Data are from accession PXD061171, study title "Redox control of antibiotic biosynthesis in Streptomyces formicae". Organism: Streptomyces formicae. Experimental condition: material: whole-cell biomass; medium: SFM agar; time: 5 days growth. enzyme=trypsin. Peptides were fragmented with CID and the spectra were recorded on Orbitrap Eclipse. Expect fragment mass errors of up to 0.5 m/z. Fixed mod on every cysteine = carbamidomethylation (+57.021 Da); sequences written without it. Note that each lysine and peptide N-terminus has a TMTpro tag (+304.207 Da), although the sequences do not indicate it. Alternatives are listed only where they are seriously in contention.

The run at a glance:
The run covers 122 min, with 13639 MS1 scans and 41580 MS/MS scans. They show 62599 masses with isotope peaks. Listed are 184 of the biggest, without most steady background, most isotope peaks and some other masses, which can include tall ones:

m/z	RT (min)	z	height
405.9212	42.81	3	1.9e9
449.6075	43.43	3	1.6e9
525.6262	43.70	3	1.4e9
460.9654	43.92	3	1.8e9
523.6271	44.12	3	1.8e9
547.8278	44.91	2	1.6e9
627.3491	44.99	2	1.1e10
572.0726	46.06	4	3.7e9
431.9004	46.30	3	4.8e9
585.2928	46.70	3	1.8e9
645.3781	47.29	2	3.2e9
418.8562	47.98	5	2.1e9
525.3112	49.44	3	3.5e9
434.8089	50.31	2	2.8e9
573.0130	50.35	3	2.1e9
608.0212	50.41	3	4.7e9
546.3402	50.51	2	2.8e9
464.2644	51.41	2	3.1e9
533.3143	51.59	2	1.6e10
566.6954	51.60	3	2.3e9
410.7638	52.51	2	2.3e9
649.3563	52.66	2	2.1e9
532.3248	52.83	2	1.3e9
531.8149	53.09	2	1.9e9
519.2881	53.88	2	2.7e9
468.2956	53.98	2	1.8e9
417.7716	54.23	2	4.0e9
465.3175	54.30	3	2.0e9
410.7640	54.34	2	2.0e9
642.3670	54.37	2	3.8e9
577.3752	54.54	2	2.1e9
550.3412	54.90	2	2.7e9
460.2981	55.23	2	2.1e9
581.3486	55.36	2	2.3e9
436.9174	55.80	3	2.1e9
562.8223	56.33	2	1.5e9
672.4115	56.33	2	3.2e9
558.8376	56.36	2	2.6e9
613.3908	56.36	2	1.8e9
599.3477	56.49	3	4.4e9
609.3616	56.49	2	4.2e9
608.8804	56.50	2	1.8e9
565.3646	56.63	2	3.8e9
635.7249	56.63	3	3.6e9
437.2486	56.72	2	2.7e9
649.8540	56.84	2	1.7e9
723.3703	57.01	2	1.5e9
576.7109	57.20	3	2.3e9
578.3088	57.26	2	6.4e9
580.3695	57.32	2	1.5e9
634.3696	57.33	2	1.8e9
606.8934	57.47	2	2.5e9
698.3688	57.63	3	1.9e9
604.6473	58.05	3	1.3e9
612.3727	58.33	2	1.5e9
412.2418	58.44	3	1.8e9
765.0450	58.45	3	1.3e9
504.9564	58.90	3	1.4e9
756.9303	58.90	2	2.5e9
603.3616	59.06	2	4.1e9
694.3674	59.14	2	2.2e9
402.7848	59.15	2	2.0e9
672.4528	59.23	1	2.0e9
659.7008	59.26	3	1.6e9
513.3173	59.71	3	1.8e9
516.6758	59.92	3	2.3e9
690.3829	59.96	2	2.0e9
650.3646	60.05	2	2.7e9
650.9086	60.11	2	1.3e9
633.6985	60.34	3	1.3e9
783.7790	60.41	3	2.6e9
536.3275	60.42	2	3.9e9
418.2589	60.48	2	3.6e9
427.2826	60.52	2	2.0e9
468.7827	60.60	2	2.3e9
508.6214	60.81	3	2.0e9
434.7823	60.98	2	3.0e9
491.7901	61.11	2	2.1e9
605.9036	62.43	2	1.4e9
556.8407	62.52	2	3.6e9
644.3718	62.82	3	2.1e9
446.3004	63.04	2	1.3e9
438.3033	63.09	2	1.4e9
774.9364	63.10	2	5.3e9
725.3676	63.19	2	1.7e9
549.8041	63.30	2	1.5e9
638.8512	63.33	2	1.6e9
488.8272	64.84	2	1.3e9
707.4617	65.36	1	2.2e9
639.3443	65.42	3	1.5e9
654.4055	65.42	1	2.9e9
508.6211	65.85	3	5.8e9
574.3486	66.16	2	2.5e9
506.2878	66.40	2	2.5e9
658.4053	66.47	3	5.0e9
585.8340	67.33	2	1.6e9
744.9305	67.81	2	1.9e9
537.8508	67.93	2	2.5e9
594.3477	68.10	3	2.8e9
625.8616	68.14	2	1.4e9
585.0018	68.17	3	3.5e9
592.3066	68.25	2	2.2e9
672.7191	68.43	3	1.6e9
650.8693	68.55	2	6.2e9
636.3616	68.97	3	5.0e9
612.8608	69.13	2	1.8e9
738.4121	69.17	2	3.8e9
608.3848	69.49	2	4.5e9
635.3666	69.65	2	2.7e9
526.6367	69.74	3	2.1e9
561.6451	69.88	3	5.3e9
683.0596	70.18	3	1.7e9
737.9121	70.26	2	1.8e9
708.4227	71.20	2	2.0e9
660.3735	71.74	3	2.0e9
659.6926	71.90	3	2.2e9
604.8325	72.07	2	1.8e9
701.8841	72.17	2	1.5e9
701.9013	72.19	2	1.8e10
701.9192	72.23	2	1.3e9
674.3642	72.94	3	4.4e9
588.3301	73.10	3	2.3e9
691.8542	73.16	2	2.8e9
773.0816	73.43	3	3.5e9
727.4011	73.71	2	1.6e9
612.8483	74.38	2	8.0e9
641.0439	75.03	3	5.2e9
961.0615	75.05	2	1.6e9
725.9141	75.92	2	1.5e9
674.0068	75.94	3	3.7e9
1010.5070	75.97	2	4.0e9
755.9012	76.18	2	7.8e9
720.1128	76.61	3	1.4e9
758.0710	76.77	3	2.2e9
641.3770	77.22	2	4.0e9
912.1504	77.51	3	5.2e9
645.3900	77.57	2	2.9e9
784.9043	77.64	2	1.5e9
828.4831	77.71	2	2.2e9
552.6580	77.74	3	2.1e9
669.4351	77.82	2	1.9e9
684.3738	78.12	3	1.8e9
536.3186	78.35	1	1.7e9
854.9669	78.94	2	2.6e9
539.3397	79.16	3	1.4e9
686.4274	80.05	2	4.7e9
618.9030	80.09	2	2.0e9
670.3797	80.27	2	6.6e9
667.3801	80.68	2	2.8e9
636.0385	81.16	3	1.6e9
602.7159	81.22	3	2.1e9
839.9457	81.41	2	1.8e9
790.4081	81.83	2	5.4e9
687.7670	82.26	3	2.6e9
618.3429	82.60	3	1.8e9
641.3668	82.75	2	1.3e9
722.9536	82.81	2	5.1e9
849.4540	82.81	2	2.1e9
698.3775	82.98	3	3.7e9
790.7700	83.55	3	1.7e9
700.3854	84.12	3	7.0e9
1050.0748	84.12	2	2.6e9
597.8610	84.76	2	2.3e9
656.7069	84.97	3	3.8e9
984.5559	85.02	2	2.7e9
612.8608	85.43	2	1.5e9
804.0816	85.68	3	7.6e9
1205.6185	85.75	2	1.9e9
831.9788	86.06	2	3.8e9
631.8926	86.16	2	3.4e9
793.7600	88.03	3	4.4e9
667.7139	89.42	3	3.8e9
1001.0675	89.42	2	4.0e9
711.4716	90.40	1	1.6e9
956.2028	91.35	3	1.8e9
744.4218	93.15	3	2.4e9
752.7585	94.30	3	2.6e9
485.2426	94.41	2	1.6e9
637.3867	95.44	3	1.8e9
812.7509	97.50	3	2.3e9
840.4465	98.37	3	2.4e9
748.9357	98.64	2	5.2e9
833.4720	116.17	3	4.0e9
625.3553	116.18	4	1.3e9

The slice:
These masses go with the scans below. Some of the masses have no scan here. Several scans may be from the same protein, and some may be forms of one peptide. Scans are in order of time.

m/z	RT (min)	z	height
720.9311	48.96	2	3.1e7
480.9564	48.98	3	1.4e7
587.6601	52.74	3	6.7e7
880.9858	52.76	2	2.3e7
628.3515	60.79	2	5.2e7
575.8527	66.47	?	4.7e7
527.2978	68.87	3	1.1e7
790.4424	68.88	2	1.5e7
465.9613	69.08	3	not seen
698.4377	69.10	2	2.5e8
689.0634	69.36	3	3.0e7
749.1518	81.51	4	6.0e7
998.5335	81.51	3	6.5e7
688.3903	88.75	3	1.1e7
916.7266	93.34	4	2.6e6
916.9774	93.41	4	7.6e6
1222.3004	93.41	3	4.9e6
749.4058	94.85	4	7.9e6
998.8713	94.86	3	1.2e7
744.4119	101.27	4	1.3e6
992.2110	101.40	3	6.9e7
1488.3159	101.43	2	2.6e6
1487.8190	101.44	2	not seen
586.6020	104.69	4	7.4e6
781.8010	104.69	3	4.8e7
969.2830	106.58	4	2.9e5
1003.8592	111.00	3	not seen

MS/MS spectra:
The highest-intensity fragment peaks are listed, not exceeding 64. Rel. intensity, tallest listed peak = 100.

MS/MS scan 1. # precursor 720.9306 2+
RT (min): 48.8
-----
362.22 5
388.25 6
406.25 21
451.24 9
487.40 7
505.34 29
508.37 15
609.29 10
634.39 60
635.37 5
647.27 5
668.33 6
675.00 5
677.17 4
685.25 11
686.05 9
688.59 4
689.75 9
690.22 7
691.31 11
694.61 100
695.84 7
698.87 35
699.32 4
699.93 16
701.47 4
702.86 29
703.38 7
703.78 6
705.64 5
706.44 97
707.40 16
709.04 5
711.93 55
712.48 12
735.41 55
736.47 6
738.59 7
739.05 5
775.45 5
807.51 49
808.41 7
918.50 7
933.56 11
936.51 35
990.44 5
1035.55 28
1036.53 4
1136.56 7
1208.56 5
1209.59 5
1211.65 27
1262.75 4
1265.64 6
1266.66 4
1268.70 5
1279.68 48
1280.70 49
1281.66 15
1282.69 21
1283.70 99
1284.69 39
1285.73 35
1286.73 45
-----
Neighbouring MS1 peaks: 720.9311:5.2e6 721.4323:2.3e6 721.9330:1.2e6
Match: TVETPTGK
Conf.: almost certain, 99%
Peak identities: 406.25 b1, 451.24 y1, 487.40 b2-H2O, 505.34 b2, 508.37 y2, 609.29 y3, 634.39 b3, 635.37 b3 M+1, 706.44 y4, 707.40 y4 M+1, 711.93 prec-H2O^2+, 735.41 b4, 736.47 b4 M+1, 807.51 y5, 808.41 y5 M+1, 918.50 y6-H2O, 933.56 b6, 936.51 y6, 990.44 b7, 1035.55 y7, 1036.53 y7 M+1

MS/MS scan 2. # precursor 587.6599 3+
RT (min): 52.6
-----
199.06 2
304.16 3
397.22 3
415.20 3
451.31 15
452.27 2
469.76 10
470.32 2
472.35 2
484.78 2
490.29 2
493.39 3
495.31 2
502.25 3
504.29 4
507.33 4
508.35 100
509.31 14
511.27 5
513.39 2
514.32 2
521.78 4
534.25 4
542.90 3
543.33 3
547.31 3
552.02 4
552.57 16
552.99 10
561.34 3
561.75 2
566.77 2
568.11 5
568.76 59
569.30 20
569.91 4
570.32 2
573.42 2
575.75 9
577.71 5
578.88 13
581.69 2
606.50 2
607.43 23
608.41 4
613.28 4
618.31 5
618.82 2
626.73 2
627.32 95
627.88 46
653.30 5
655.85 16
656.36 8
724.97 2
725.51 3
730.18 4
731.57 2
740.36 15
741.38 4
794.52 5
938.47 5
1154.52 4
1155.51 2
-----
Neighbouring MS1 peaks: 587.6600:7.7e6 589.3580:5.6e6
Match: GQYSPTSEVGK
Conf.: almost certain, 99%
Peak identities: 304.16 y3^2+, 451.31 y1, 452.27 y1 M+1, 469.76 b6^2+, 472.35 b2-H2O, 504.29 b7-H2O^2+, 508.35 y2, 509.31 y2 M+1, 511.27 y7^2+, 513.39 b7^2+, 568.76 b8-H2O^2+, 607.43 y3, 608.41 y3 M+1, 618.31 b9-H2O^2+, 627.32 b9^2+, 653.30 b3, 655.85 b10^2+, 740.36 b4, 741.38 b4 M+1, 938.47 b6, 1154.52 b8, 1155.51 b8 M+1

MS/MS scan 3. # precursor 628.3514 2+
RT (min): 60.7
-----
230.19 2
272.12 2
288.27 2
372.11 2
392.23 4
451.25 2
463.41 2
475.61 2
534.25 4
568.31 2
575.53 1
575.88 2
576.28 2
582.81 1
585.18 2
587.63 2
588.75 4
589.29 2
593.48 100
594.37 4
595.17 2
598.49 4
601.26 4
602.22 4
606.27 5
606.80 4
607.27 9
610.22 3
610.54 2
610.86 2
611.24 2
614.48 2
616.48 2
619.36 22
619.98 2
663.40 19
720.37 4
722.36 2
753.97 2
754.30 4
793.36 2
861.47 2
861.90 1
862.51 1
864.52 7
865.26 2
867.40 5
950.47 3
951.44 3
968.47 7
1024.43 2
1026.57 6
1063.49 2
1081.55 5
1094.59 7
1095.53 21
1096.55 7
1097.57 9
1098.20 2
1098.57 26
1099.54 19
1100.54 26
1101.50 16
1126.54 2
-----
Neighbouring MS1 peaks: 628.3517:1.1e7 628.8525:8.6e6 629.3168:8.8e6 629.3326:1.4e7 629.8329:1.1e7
Match: SAAEGFTLR
Conf.: almost certain, 99%
Peak identities: 392.23 b1, 463.41 b2, 534.25 b3, 576.28 y5-NH3, 593.48 y5, 594.37 y5 M+1, 619.36 prec-H2O^2+, 663.40 b4, 720.37 b5, 722.36 y6, 793.36 y7, 864.52 y8, 867.40 b6, 950.47 b7-H2O, 968.47 b7, 1063.49 b8-H2O, 1081.55 b8

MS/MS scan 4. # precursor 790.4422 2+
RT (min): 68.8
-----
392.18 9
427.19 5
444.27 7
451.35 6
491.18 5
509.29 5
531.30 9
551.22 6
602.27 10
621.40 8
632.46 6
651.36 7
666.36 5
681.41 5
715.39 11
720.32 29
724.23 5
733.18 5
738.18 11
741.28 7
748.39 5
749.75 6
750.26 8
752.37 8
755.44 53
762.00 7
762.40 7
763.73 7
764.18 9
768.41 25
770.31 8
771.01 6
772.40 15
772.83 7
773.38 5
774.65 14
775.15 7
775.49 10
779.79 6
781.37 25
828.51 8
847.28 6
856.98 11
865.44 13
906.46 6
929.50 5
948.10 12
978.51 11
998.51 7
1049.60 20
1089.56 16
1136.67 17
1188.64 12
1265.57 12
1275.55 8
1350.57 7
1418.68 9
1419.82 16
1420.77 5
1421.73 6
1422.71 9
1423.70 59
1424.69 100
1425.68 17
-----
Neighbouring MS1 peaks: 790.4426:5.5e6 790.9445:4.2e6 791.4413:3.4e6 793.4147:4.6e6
Match: SVCTLLASPTAR
Conf.: almost certain, 99%
Peak identities: 392.18 b1, 427.19 y4-NH3, 444.27 y4, 491.18 b2, 531.30 y5, 602.27 y6, 651.36 b3, 715.39 y7, 752.37 b4, 781.37 prec-H2O^2+, 828.51 y8, 865.44 b5, 929.50 y9, 978.51 b6, 1049.60 b7, 1089.56 y10, 1136.67 b8, 1188.64 y11

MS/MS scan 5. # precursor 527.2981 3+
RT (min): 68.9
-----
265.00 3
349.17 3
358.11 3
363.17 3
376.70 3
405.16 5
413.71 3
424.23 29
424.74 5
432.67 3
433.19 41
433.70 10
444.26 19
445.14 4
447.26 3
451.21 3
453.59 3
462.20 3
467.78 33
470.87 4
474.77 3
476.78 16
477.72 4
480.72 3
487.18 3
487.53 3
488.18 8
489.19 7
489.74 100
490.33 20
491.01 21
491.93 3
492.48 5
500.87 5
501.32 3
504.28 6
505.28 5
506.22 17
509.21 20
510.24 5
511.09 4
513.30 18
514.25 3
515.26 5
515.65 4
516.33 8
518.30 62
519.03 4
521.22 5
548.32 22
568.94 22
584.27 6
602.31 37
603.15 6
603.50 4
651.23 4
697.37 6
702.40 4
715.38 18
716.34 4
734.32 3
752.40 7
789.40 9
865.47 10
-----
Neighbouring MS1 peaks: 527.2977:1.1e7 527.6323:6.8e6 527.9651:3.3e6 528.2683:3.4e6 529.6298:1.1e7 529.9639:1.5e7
Same neutral mass as scan 4, in a different charge state and at about the same time. Recurring here: that scan's b4, b5, y4, y6 and y7.
Match: SVCTLLASPTAR
Conf.: almost certain, 99%
Peak identities: 433.19 b5^2+, 444.26 y4, 445.14 y4 M+1, 489.74 b6^2+, 513.30 y5-H2O, 568.94 b8^2+, 602.31 y6, 603.15 y6 M+1, 715.38 y7, 716.34 y7 M+1, 752.40 b4, 865.47 b5

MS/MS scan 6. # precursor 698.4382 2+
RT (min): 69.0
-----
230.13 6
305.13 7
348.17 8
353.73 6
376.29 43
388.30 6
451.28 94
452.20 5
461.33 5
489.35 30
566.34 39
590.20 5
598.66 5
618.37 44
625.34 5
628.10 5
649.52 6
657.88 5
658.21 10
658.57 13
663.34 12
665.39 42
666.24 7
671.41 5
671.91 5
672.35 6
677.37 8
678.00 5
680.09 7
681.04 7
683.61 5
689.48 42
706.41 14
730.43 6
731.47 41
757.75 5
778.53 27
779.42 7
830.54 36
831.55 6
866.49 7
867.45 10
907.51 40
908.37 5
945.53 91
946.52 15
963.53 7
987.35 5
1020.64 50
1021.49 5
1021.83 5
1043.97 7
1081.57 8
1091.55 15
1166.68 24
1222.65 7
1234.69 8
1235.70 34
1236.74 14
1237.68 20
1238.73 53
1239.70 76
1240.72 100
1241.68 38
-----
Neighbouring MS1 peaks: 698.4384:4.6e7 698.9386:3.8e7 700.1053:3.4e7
Match: AIEIVDK
Conf.: almost certain, 99%
Peak identities: 348.17 a1, 376.29 b1, 451.28 y1, 452.20 y1 M+1, 461.33 a2, 489.35 b2, 566.34 y2, 618.37 b3, 665.39 y3, 666.24 y3 M+1, 689.48 prec-H2O^2+, 731.47 b4, 778.53 y4, 779.42 y4 M+1, 830.54 b5, 831.55 b5 M+1, 907.51 y5, 908.37 y5 M+1, 945.53 b6, 946.52 b6 M+1, 1020.64 y6, 1021.49 y6 M+1

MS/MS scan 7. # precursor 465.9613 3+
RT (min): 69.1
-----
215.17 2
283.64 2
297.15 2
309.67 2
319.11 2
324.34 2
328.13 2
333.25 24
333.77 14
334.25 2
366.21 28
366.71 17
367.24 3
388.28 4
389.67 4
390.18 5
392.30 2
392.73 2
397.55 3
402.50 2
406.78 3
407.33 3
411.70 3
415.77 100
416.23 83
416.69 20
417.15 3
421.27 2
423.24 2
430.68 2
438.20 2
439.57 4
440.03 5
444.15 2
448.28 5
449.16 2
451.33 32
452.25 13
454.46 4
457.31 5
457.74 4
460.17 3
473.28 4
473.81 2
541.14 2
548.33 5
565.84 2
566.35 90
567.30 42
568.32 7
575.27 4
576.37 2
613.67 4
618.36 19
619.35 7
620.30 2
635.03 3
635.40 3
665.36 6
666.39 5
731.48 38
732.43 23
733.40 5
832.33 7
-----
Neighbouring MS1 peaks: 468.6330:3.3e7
The same neutral mass as scan 6, in a different charge state and at about the same time. Shared peaks include that scan's b3, b4, y1, y2 and y3.
Match: AIEIVDK
Conf.: almost certain, 99%
Peak identities: 333.25 y3^2+, 366.21 b4^2+, 415.77 b5^2+, 451.33 y1, 452.25 y1 M+1, 473.28 b6^2+, 548.33 y2-H2O, 566.35 y2, 567.30 y2 M+1, 618.36 b3, 619.35 b3 M+1, 665.36 y3, 731.48 b4, 732.43 b4 M+1

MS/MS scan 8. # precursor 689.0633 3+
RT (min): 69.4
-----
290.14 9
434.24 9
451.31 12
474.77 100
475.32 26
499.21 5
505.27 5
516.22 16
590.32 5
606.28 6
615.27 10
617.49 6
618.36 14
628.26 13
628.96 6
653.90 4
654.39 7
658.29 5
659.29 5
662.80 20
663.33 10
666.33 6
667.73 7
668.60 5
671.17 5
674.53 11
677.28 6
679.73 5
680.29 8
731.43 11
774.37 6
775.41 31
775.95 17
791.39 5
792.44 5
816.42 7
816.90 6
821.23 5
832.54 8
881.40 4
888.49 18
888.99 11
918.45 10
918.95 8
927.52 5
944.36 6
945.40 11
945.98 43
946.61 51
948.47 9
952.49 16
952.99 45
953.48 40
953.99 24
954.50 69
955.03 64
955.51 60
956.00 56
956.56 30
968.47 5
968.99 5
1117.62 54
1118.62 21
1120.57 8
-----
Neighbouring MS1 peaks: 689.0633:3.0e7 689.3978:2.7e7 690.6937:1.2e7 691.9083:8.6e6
Match: EALITLGDKPEDR
Conf.: almost certain, 99%
Peak identities: 290.14 y2, 434.24 b1, 474.77 y5^2+, 499.21 y4-NH3, 505.27 b2, 516.22 y4, 590.32 a3, 617.49 y8^2+, 618.36 b3, 731.43 b4, 775.41 b9^2+, 816.42 y12^2+, 832.54 b5, 888.49 b11^2+, 945.98 b12^2+, 948.47 y5, 1117.62 b8, 1118.62 b8 M+1, 1120.57 y7

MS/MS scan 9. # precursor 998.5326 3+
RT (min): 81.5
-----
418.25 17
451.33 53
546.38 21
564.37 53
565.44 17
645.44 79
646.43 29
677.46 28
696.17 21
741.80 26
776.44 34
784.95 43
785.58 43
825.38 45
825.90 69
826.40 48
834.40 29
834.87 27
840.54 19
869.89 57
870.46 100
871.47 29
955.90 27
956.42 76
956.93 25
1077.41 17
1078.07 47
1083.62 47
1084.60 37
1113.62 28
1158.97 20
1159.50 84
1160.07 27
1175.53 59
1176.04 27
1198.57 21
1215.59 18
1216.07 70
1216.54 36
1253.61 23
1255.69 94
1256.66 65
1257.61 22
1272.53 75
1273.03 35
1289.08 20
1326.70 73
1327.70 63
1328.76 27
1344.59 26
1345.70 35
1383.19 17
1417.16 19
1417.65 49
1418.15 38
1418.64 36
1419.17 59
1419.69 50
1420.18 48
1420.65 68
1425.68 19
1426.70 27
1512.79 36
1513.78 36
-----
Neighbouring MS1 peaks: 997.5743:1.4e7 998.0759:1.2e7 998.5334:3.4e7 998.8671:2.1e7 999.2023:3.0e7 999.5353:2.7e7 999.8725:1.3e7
Match: LAGVPEIEACHSVAGDENYILK
Conf.: almost certain, 99%
Peak identities: 418.25 b1, 451.33 y1, 546.38 b3, 564.37 y2, 565.44 y2 M+1, 645.44 b4, 646.43 b4 M+1, 677.46 y3, 741.80 b11^2+, 784.95 b12^2+, 825.90 y12^2+, 834.40 b13^2+, 840.54 y4, 870.46 b14^2+, 956.42 b16^2+, 1077.41 b18^2+, 1083.62 y6, 1084.60 y6 M+1, 1113.62 b8, 1159.50 b19^2+, 1175.53 y18^2+, 1198.57 y7, 1216.07 b20^2+, 1253.61 y20^2+, 1255.69 y8, 1256.66 y8 M+1, 1272.53 b21^2+, 1289.08 y21^2+, 1326.70 y9, 1327.70 y9 M+1, 1344.59 b10, 1425.68 y10, 1512.79 y11, 1513.78 y11 M+1

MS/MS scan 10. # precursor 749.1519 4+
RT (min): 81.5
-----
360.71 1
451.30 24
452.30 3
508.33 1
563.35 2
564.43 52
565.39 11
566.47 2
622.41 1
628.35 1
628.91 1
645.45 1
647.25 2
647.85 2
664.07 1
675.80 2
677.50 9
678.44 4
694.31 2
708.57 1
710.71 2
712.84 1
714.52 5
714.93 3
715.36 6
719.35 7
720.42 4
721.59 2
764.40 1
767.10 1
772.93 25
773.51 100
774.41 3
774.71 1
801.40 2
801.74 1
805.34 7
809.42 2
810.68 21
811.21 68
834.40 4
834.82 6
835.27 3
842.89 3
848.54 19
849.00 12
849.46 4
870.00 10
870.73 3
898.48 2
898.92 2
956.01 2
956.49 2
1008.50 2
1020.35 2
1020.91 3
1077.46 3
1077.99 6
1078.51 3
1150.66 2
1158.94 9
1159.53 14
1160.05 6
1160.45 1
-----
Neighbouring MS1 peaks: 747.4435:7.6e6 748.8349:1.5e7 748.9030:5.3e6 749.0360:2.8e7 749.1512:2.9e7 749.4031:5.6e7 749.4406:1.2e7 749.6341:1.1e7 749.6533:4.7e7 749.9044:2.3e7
Same neutral mass as scan 9, at another charge and at about the same time. The peaks in common include scan 9's b13^2+, b14^2+, b16^2+, b18^2+, b19^2+, y1, y2 and y3.
Match: LAGVPEIEACHSVAGDENYILK
Conf.: almost certain, 99%
Peak identities: 451.30 y1, 452.30 y1 M+1, 564.43 y2, 565.39 y2 M+1, 677.50 y3, 678.44 y3 M+1, 714.52 a5, 834.40 b13^2+, 870.00 b14^2+, 956.01 b16^2+, 1077.46 b18^2+, 1159.53 b19^2+

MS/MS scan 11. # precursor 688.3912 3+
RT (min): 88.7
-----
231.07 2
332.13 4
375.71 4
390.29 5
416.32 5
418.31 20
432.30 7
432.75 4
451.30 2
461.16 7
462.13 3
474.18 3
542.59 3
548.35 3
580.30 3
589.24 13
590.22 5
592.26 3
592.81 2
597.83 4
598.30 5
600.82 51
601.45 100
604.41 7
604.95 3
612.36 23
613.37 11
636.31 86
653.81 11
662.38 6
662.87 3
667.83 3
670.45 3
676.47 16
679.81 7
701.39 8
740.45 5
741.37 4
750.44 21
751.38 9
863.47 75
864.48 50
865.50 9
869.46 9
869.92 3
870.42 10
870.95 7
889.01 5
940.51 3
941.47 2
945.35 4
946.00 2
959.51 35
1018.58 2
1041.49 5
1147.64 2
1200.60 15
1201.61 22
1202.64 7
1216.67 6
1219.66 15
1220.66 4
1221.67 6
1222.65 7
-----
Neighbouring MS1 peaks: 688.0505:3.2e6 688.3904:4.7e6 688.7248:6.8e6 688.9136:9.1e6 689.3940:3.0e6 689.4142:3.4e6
Match: QFLGIPYAEQPVGALR
Conf.: almost certain, 99%
Peak identities: 416.32 y4, 580.30 b2, 589.24 b8-H2O^2+ or b8-NH3^2+, 597.83 b8^2+, 600.82 y11^2+, 612.36 y6, 613.37 y6 M+1, 653.81 b9-H2O^2+ or b9-NH3^2+, 662.38 b9^2+, 676.47 b3-NH3, 740.45 y7, 750.44 b4, 751.38 b4 M+1, 863.47 b5, 864.48 b5 M+1, 869.46 y8, 940.51 y9, 1200.60 y11

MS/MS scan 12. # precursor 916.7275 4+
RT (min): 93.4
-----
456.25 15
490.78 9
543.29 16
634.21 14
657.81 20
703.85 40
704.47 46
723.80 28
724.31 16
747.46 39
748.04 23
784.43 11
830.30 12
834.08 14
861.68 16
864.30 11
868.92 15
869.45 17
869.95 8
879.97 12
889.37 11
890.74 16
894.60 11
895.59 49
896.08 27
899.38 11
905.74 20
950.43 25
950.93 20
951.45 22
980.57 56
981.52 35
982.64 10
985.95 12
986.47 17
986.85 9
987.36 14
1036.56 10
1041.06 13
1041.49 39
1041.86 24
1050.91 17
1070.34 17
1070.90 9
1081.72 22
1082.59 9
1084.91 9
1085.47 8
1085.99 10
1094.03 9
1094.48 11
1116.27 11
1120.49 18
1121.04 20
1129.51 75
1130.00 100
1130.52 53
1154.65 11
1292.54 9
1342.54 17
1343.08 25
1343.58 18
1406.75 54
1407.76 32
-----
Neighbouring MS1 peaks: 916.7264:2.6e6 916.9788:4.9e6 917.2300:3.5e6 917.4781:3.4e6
Match: VERPLYPFDEDAYAESAPDLTPVQLSPLAR
Conf.: highly likely, 90%
Peak identities: 456.25 y4, 490.78 y9^2+, 543.29 y5, 703.85 y13^2+, 784.43 y7, 868.92 b12^2+, 899.38 b5, 950.43 b13^2+, 980.57 y9, 981.52 y9 M+1, 985.95 b14^2+, 1050.91 b15^2+, 1081.72 y10, 1082.59 y10 M+1, 1094.48 b16^2+, 1130.00 b17^2+, 1343.08 b21^2+, 1406.75 y13, 1407.76 y13 M+1

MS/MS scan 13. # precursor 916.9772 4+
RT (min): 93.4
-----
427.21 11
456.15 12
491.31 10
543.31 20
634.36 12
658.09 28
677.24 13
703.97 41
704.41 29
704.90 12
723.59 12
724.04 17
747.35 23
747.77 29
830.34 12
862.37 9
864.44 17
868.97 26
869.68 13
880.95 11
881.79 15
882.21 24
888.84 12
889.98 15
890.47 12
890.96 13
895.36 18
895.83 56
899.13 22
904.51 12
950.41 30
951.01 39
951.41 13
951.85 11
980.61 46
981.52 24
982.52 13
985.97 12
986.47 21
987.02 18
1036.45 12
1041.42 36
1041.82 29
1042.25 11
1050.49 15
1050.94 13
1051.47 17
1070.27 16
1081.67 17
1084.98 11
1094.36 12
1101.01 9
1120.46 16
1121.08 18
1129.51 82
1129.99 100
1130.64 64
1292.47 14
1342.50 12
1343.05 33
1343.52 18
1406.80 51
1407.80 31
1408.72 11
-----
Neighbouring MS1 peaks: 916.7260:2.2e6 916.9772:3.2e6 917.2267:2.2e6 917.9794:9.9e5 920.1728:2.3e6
Match: VERPLYPFDEDAYAESAPDLTPVQLSPLAR picked at isotope +1
Conf.: highly likely, 90%
Peak identities: 456.15 y4, 543.31 y5, 703.97 y13^2+, 868.97 b12^2+, 950.41 b13^2+, 980.61 y9, 981.52 y9 M+1, 985.97 b14^2+, 1050.49 b15^2+, 1081.67 y10, 1094.36 b16^2+, 1129.99 b17^2+, 1343.05 b21^2+, 1406.80 y13, 1407.80 y13 M+1

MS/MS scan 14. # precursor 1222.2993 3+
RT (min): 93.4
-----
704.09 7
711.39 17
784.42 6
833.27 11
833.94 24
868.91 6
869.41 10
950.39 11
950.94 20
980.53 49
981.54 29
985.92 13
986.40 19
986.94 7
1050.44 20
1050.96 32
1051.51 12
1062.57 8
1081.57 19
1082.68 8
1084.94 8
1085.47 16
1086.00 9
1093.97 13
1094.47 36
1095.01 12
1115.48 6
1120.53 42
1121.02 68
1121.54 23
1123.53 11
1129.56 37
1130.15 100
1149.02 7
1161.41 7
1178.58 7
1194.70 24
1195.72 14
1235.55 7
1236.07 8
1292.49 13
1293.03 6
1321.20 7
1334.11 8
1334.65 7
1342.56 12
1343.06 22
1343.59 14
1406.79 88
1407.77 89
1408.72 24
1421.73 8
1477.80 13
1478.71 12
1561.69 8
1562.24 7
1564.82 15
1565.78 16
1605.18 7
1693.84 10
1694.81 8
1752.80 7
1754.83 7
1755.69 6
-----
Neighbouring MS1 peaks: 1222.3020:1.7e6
Match: VERPLYPFDEDAYAESAPDLTPVQLSPLAR picked at isotope +1
Conf.: almost certain, 99%
Peak identities: 704.09 y13^2+, 711.39 b9^2+, 784.42 y7, 869.41 b12^2+, 950.94 b13^2+, 980.53 y9, 981.54 y9 M+1, 985.92 b14^2+, 1050.96 b15^2+, 1062.57 b6, 1081.57 y10, 1082.68 y10 M+1, 1084.94 b16-H2O^2+, 1094.47 b16^2+, 1120.53 b17-H2O^2+, 1129.56 b17^2+, 1194.70 y11, 1195.72 y11 M+1, 1236.07 b19^2+, 1334.11 b21-NH3^2+ or b21-H2O^2+, 1343.06 b21^2+, 1406.79 y13, 1407.77 y13 M+1, 1421.73 b9, 1477.80 y14, 1478.71 y14 M+1, 1564.82 y15, 1693.84 y16, 1694.81 y16 M+1

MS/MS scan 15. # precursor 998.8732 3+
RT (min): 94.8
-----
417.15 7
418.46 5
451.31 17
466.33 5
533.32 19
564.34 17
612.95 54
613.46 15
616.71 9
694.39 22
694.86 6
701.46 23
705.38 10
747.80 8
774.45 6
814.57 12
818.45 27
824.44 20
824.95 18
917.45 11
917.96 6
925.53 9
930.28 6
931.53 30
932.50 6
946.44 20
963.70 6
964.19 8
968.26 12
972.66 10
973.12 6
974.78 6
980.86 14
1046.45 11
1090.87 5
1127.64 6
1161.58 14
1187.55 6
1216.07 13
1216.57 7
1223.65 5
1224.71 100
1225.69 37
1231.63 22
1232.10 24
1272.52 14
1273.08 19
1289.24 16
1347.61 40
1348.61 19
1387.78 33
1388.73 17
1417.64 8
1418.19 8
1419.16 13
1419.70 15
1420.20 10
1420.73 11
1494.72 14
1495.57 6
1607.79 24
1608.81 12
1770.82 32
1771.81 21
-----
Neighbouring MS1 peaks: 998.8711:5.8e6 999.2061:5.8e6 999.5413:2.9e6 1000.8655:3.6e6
Match: LN[Deamidated]GDIIDDADFIYPGQQLHLK
Conf.: almost certain, 98%
Peak identities: 418.46 b1, 451.31 y1, 466.33 b6^2+, 533.32 b2, 564.34 y2, 612.95 y8^2+, 694.39 y9^2+, 701.46 y3, 705.38 b4, 747.80 b11^2+, 814.57 y4, 818.45 b5, 824.44 y11^2+, 917.45 y13^2+, 925.53 y5-NH3 or b14-H2O^2+, 931.53 b6, 932.50 b6 M+1, 1046.45 b7, 1090.87 b17^2+, 1127.64 y7, 1161.58 b8, 1216.07 b19^2+, 1224.71 y8, 1225.69 y8 M+1, 1232.10 y19^2+, 1273.08 b20^2+, 1289.24 y20^2+, 1347.61 b10, 1348.61 b10 M+1, 1387.78 y9, 1388.73 y9 M+1, 1494.72 b11, 1495.57 b11 M+1, 1607.79 b12, 1608.81 b12 M+1, 1770.82 b13, 1771.81 b13 M+1

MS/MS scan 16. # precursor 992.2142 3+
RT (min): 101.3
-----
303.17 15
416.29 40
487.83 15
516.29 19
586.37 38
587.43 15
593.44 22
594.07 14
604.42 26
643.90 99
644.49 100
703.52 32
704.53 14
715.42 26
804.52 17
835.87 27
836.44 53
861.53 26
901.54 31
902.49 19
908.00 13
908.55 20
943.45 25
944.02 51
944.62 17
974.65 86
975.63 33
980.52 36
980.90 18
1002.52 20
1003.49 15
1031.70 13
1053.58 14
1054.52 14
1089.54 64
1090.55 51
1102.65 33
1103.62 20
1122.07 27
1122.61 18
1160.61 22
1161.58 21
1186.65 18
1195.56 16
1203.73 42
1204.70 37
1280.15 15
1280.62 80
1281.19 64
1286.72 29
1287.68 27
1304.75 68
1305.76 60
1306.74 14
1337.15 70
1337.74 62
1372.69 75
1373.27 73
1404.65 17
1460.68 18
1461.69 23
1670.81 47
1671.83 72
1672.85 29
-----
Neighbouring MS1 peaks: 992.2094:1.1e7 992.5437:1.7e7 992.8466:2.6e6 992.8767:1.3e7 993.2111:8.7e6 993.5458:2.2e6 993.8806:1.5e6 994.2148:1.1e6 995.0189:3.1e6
Match: TVVVTGIGATTPLGGDAASTWEGLLAGR
Conf.: almost certain, 99%
Peak identities: 303.17 y3, 416.29 y4, 487.83 b7^2+, 516.29 b8^2+, 586.37 y6, 587.43 y6 M+1, 604.42 b3, 703.52 b4, 704.53 b4 M+1, 715.42 y7, 804.52 b5, 835.87 y17^2+, 861.53 b6, 901.54 y8, 902.49 y8 M+1, 908.00 b17^2+, 944.02 b18^2+, 974.65 b7, 975.63 b7 M+1, 1002.52 y9, 1003.49 y9 M+1, 1031.70 b8, 1089.54 y10, 1090.55 y10 M+1, 1102.65 b9, 1103.62 b9 M+1, 1122.07 b21-H2O^2+ or b21-NH3^2+, 1160.61 y11, 1195.56 b22^2+, 1203.73 b10, 1204.70 b10 M+1, 1280.62 b24^2+, 1286.72 b11-H2O, 1287.68 b11-H2O M+1, 1304.75 b11, 1305.76 b11 M+1, 1337.15 b25^2+, 1372.69 b26^2+, 1460.68 y15, 1670.81 y17

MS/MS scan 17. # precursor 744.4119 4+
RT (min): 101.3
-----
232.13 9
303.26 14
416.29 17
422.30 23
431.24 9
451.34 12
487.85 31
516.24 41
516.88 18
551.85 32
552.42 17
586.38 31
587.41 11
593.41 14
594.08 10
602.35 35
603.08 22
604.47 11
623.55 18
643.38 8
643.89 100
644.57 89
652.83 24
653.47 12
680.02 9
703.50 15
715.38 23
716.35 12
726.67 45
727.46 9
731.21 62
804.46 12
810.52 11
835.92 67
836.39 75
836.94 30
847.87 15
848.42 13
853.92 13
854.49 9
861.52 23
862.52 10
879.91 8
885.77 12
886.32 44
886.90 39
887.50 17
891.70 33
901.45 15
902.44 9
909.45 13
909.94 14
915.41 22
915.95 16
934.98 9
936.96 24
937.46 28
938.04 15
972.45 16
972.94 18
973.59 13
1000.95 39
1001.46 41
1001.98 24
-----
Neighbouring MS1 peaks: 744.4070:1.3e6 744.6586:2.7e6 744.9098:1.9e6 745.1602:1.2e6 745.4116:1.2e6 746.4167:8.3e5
The same neutral mass as scan 16, at another charge and at about the same time. Shared peaks include that scan's b4, b5, b6, y3, y4, y6, y7 and y8.
Match: TVVVTGIGATTPLGGDAASTWEGLLAGR
Conf.: almost certain, 99%
Peak identities: 232.13 y2, 303.26 y3, 416.29 y4, 451.34 y8^2+, 586.38 y6, 587.41 y6 M+1, 604.47 b3, 703.50 b4, 715.38 y7, 716.35 y7 M+1, 731.21 y15^2+, 804.46 b5, 836.39 y17^2+, 861.52 b6, 862.52 b6 M+1, 886.32 y18^2+, 901.45 y8, 902.44 y8 M+1, 937.46 y19^2+, 972.94 y20^2+, 1001.46 y21^2+

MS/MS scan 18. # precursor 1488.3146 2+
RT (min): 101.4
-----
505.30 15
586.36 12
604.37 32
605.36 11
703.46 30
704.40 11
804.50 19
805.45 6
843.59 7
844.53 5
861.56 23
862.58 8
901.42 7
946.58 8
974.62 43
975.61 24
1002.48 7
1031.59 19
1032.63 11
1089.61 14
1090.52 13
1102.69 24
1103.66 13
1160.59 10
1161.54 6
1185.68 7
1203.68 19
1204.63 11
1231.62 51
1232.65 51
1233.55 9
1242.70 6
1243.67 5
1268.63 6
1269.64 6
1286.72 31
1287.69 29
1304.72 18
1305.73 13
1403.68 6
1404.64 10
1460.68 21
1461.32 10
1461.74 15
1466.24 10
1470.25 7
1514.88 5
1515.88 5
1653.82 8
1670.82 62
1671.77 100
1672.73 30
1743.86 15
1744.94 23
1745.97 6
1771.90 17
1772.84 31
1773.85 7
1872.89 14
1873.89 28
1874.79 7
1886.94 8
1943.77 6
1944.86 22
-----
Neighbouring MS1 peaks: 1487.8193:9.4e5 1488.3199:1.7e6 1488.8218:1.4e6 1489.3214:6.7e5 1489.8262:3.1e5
Match: TVVVTGIGATTPLGGDAASTWEGLLAGR picked at isotope +1
Conf.: almost certain, 99%
Peak identities: 505.30 b2, 586.36 y6 or b3-H2O, 604.37 b3, 605.36 b3 M+1, 703.46 b4, 704.40 b4 M+1, 804.50 b5, 805.45 b5 M+1, 843.59 b6-H2O, 861.56 b6, 862.58 b6 M+1, 901.42 y8, 946.58 a7, 974.62 b7, 975.61 b7 M+1, 1002.48 y9, 1031.59 b8, 1032.63 b8 M+1, 1089.61 y10, 1102.69 b9, 1103.66 b9 M+1, 1160.59 y11, 1161.54 y11 M+1, 1185.68 b10-H2O, 1203.68 b10, 1204.63 b10 M+1, 1231.62 y12, 1286.72 b11-H2O, 1287.69 b11-H2O M+1, 1304.72 b11, 1305.73 b11 M+1, 1403.68 y14, 1460.68 y15, 1514.88 b13, 1515.88 b13 M+1, 1653.82 y17-NH3, 1670.82 y17, 1743.86 b16, 1771.90 y18, 1872.89 y19

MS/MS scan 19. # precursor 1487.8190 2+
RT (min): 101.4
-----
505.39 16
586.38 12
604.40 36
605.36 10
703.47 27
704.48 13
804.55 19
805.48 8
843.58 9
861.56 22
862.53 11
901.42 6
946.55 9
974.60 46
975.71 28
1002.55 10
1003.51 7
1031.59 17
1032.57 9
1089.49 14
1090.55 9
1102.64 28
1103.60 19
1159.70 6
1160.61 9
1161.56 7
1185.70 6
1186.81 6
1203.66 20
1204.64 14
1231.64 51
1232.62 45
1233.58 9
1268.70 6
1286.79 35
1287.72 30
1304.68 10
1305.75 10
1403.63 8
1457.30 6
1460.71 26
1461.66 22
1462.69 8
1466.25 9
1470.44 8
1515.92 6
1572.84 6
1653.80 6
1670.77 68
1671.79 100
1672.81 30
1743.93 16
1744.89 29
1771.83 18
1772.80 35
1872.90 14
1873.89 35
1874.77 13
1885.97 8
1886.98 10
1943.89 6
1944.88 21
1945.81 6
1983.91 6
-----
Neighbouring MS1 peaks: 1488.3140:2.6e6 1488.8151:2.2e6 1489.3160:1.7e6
The same neutral mass as scan 16, in a different charge state and at about the same time. Recurring here: scan 16's b10, b11, y8, y9, y10, y11, y15 and y17.
Match: TVVVTGIGATTPLGGDAASTWEGLLAGR
Conf.: highly likely, 90%
Peak identities: 505.39 b2, 586.38 y6 or b3-H2O, 604.40 b3, 605.36 b3 M+1, 703.47 b4, 704.48 b4 M+1, 804.55 b5, 805.48 b5 M+1, 843.58 b6-H2O, 861.56 b6, 862.53 b6 M+1, 901.42 y8, 946.55 a7, 974.60 b7, 975.71 b7 M+1, 1002.55 y9, 1003.51 y9 M+1, 1031.59 b8, 1032.57 b8 M+1, 1089.49 y10, 1090.55 y10 M+1, 1102.64 b9, 1103.60 b9 M+1, 1160.61 y11, 1161.56 y11 M+1, 1185.70 b10-H2O, 1203.66 b10, 1204.64 b10 M+1, 1231.64 y12, 1232.62 y12 M+1, 1286.79 b11-H2O, 1287.72 b11-H2O M+1, 1304.68 b11, 1305.75 b11 M+1, 1403.63 y14, 1460.71 y15, 1461.66 y15 M+1, 1653.80 y17-NH3, 1670.77 y17, 1743.93 b16, 1771.83 y18, 1872.90 y19, 1885.97 b18, 1886.98 b18 M+1, 1943.89 y20, 1983.91 y21-NH3

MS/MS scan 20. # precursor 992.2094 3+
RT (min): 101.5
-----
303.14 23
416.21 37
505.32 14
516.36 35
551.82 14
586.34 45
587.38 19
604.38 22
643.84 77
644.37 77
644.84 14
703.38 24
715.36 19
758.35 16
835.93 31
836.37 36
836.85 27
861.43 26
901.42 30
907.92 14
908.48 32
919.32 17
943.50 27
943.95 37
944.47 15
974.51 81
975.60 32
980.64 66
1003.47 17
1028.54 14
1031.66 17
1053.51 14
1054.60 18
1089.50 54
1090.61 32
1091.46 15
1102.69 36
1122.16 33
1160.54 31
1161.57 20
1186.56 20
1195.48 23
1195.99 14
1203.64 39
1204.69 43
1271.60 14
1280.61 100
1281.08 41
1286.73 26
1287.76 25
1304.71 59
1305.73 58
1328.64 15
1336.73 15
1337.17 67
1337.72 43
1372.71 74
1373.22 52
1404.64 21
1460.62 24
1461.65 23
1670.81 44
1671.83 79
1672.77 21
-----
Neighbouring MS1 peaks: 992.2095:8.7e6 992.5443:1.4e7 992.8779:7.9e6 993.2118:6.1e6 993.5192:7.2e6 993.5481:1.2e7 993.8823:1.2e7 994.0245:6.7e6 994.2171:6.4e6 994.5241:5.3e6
Same neutral mass as scan 17, in a different charge state and at about the same time. Recurring here: that scan's b4, b6, y3, y4, y6, y7, y8 and y17^2+.
Match: TVVVTGIGATTPLGGDAASTWEGLLAGR
Conf.: almost certain, 99%
Peak identities: 303.14 y3, 416.21 y4, 505.32 b2, 551.82 b9^2+, 586.34 y6, 587.38 y6 M+1, 604.38 b3, 703.38 b4, 715.36 y7, 836.37 y17^2+, 861.43 b6, 901.42 y8, 908.48 b17^2+, 943.95 b18^2+, 974.51 b7, 975.60 b7 M+1, 1028.54 b20-H2O^2+, 1031.66 b8, 1089.50 y10, 1090.61 y10 M+1, 1102.69 b9, 1160.54 y11, 1161.57 y11 M+1, 1195.48 b22^2+, 1203.64 b10, 1271.60 b24-H2O^2+ or b24-NH3^2+, 1280.61 b24^2+, 1286.73 b11-H2O, 1287.76 b11-H2O M+1, 1304.71 b11, 1305.73 b11 M+1, 1328.64 y13-H2O, 1337.17 b25^2+, 1372.71 b26^2+, 1460.62 y15, 1461.65 y15 M+1, 1670.81 y17

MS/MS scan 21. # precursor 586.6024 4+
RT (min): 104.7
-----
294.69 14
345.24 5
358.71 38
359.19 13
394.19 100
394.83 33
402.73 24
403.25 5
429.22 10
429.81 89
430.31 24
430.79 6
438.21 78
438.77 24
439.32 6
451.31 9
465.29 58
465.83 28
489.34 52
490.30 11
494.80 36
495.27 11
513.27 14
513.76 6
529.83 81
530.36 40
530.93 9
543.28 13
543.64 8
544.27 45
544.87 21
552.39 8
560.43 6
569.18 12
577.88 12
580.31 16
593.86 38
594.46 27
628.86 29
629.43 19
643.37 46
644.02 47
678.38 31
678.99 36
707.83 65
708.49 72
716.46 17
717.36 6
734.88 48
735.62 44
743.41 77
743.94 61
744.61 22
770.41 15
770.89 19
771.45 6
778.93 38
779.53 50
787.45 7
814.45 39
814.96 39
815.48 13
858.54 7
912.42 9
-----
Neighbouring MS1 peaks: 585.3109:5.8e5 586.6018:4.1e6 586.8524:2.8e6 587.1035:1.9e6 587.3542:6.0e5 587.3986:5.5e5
Match: ALVQAAAEVVVLADHTK
Conf.: almost certain, 99%
Peak identities: 345.24 y3^2+, 402.73 y4^2+, 451.31 y1, 489.34 b2, 490.30 b2 M+1, 529.83 b8^2+, 543.64 y13^3+, 552.39 y2, 560.43 a3, 593.86 y8^2+, 628.86 b10^2+, 643.37 y9^2+, 678.38 b11^2+, 707.83 y10^2+, 716.46 b4, 717.36 b4 M+1, 734.88 b12^2+, 743.41 y11^2+, 778.93 y12^2+, 814.96 y13^2+, 858.54 b6

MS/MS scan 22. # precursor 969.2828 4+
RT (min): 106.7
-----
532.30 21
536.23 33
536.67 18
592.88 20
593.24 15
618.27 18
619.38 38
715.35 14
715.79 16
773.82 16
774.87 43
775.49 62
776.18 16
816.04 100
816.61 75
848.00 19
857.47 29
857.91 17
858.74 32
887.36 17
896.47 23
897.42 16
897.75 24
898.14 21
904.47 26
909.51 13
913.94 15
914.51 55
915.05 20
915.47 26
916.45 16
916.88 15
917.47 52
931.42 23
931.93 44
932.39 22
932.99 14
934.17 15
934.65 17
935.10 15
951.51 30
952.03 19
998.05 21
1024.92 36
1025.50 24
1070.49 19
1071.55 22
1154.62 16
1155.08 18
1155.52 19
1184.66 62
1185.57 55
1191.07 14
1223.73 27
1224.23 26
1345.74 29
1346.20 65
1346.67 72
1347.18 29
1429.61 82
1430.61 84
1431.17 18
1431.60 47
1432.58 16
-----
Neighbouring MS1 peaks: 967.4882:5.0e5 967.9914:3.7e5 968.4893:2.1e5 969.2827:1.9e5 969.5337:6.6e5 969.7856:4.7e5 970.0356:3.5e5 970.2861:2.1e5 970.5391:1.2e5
Match: VVDPEAVGLPLTAFISVKPFDPSAPDDIAER
Conf.: highly likely, 90%
Peak identities: 618.27 b3, 715.35 b4 or y13^2+, 914.51 b15^2+, 931.42 y14^2+, 1024.92 y16^2+, 1070.49 y10, 1071.55 b8, 1155.08 y18^2+, 1184.66 b9, 1223.73 b18^2+, 1346.20 y22^2+, 1429.61 y13, 1430.61 y24^2+

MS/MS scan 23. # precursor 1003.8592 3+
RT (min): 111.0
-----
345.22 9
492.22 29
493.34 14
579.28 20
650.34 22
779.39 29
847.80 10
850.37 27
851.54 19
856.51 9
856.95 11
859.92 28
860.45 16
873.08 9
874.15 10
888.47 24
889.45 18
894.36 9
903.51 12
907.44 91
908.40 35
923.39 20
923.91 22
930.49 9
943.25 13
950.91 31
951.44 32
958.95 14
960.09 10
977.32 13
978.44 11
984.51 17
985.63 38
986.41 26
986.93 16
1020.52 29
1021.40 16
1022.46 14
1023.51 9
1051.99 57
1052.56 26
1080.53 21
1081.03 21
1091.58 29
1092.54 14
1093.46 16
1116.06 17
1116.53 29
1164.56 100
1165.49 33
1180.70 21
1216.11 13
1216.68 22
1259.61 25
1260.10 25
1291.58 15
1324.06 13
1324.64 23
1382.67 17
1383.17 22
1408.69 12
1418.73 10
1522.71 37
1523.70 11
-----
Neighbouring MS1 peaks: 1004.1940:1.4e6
Match: STPMGSLDAPFNPVSLAIGAEASFVAR
Conf.: almost certain, 99%
Peak identities: 345.22 y3, 492.22 y4, 579.28 y5, 650.34 y6, 779.39 y7, 850.37 y8, 859.92 b14^2+, 903.51 b15^2+, 907.44 y9, 908.40 y9 M+1, 923.39 y18^2+, 951.44 b16-H2O^2+, 958.95 y19^2+, 1020.52 y10, 1021.40 y10 M+1, 1051.99 b18^2+, 1081.03 b19^2+, 1091.58 y11, 1092.54 y11 M+1, 1093.46 b8, 1116.06 b20^2+, 1164.56 b9, 1165.49 b9 M+1, 1180.70 b21^2+, 1216.11 b22^2+, 1260.10 b23^2+, 1291.58 y13, 1383.17 b25^2+, 1408.69 b11, 1418.73 b26^2+, 1522.71 b12, 1523.70 b12 M+1

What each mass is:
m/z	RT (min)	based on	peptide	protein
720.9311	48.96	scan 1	TVETPTGK	Putative secreted protein (A0A291Q9K9)
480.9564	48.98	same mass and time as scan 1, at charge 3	TVETPTGK	Putative secreted protein (A0A291Q9K9)
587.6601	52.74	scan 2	GQYSPTSEVGK	2-oxoglutarate oxidoreductase, beta subunit (A0A291QDI2)
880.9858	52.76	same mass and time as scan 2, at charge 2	GQYSPTSEVGK	2-oxoglutarate oxidoreductase, beta subunit (A0A291QDI2)
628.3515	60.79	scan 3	SAAEGFTLR	FO synthase (A0A291Q9Z5)
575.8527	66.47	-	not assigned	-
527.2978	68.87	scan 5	SVCTLLASPTAR	Carboxylic ester hydrolase (A0A291Q3G6)
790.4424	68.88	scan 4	SVCTLLASPTAR	Carboxylic ester hydrolase (A0A291Q3G6)
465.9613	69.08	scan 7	AIEIVDK	Hydroxypyruvate isomerase (A0A291QJ56)
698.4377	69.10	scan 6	AIEIVDK	Hydroxypyruvate isomerase (A0A291QJ56)
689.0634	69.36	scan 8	EALITLGDKPEDR	FO synthase (A0A291Q9Z5)
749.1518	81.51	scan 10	LAGVPEIEACHSVAGDENYILK	Leucine-responsive regulatory protein, regulator for leucine (Or lrp) regulon and high-affinity branched-chain amino acid transport system (A0A291Q3W3)
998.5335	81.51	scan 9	LAGVPEIEACHSVAGDENYILK	Leucine-responsive regulatory protein, regulator for leucine (Or lrp) regulon and high-affinity branched-chain amino acid transport system (A0A291Q3W3)
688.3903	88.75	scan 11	QFLGIPYAEQPVGALR	Carboxylic ester hydrolase (A0A291Q3G6)
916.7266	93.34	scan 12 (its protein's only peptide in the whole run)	VERPLYPFDEDAYAESAPDLTPVQLSPLAR	MlrC (A0A291Q3A4) (rests on one peptide)
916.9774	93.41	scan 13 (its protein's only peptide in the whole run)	VERPLYPFDEDAYAESAPDLTPVQLSPLAR picked at isotope +1	MlrC (A0A291Q3A4) (rests on one peptide)
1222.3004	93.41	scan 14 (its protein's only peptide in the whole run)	VERPLYPFDEDAYAESAPDLTPVQLSPLAR picked at isotope +1	MlrC (A0A291Q3A4) (rests on one peptide)
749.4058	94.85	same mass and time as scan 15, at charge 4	LN[Deamidated]GDIIDDADFIYPGQQLHLK	Putative secreted protein (A0A291Q9K9)
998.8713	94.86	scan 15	LN[Deamidated]GDIIDDADFIYPGQQLHLK	Putative secreted protein (A0A291Q9K9)
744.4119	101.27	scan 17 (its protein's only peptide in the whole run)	TVVVTGIGATTPLGGDAASTWEGLLAGR	3-oxoacyl-[acyl-carrier-protein] synthase 2 (A0A291Q7I7) (rests on one peptide)
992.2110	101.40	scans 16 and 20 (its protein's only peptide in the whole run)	TVVVTGIGATTPLGGDAASTWEGLLAGR	3-oxoacyl-[acyl-carrier-protein] synthase 2 (A0A291Q7I7) (rests on one peptide)
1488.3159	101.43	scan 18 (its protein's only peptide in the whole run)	TVVVTGIGATTPLGGDAASTWEGLLAGR picked at isotope +1	3-oxoacyl-[acyl-carrier-protein] synthase 2 (A0A291Q7I7) (rests on one peptide)
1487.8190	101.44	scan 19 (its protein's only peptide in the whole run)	TVVVTGIGATTPLGGDAASTWEGLLAGR	3-oxoacyl-[acyl-carrier-protein] synthase 2 (A0A291Q7I7) (rests on one peptide)
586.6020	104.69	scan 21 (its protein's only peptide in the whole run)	ALVQAAAEVVVLADHTK	DeoR/GlpR transcriptional regulator (A0ABY3WEF1) (rests on one peptide)
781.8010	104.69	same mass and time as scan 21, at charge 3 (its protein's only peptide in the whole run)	ALVQAAAEVVVLADHTK	DeoR/GlpR transcriptional regulator (A0ABY3WEF1) (rests on one peptide)
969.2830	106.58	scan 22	VVDPEAVGLPLTAFISVKPFDPSAPDDIAER	Leucine-responsive regulatory protein, regulator for leucine (Or lrp) regulon and high-affinity branched-chain amino acid transport system (A0A291Q3W3)
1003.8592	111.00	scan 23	STPMGSLDAPFNPVSLAIGAEASFVAR	2-oxoglutarate oxidoreductase, beta subunit (A0A291QDI2)

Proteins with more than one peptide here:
- Scans 1 and 15: 2 peptides of Putative secreted protein (KY5_3294c, A0A291Q9K9). These scans cover residues 176-183 and 219-239 of its 239 residues.
- Scans 2 and 23: 2 peptides of 2-oxoglutarate oxidoreductase, beta subunit (KY5_4743c, A0A291QDI2). These scans cover residues 155-165 and 169-195 of its 363 residues.
- Scans 3 and 8: 2 peptides of FO synthase (KY5_3501c, A0A291Q9Z5). These scans cover residues 133-145 and 371-379 of its 869 residues.
- Scans 4, 5 and 11: 2 peptides of Carboxylic ester hydrolase (KY5_1019c, A0A291Q3G6). These scans cover residues 63-78 and 233-244 of its 542 residues.
- Scans 9, 10 and 22: 2 peptides of Leucine-responsive regulatory protein, regulator for leucine (Or lrp) regulon and high-affinity branched-chain amino acid transport system (KY5_1167c, A0A291Q3W3). These scans cover residues 53-105 of its 146 residues.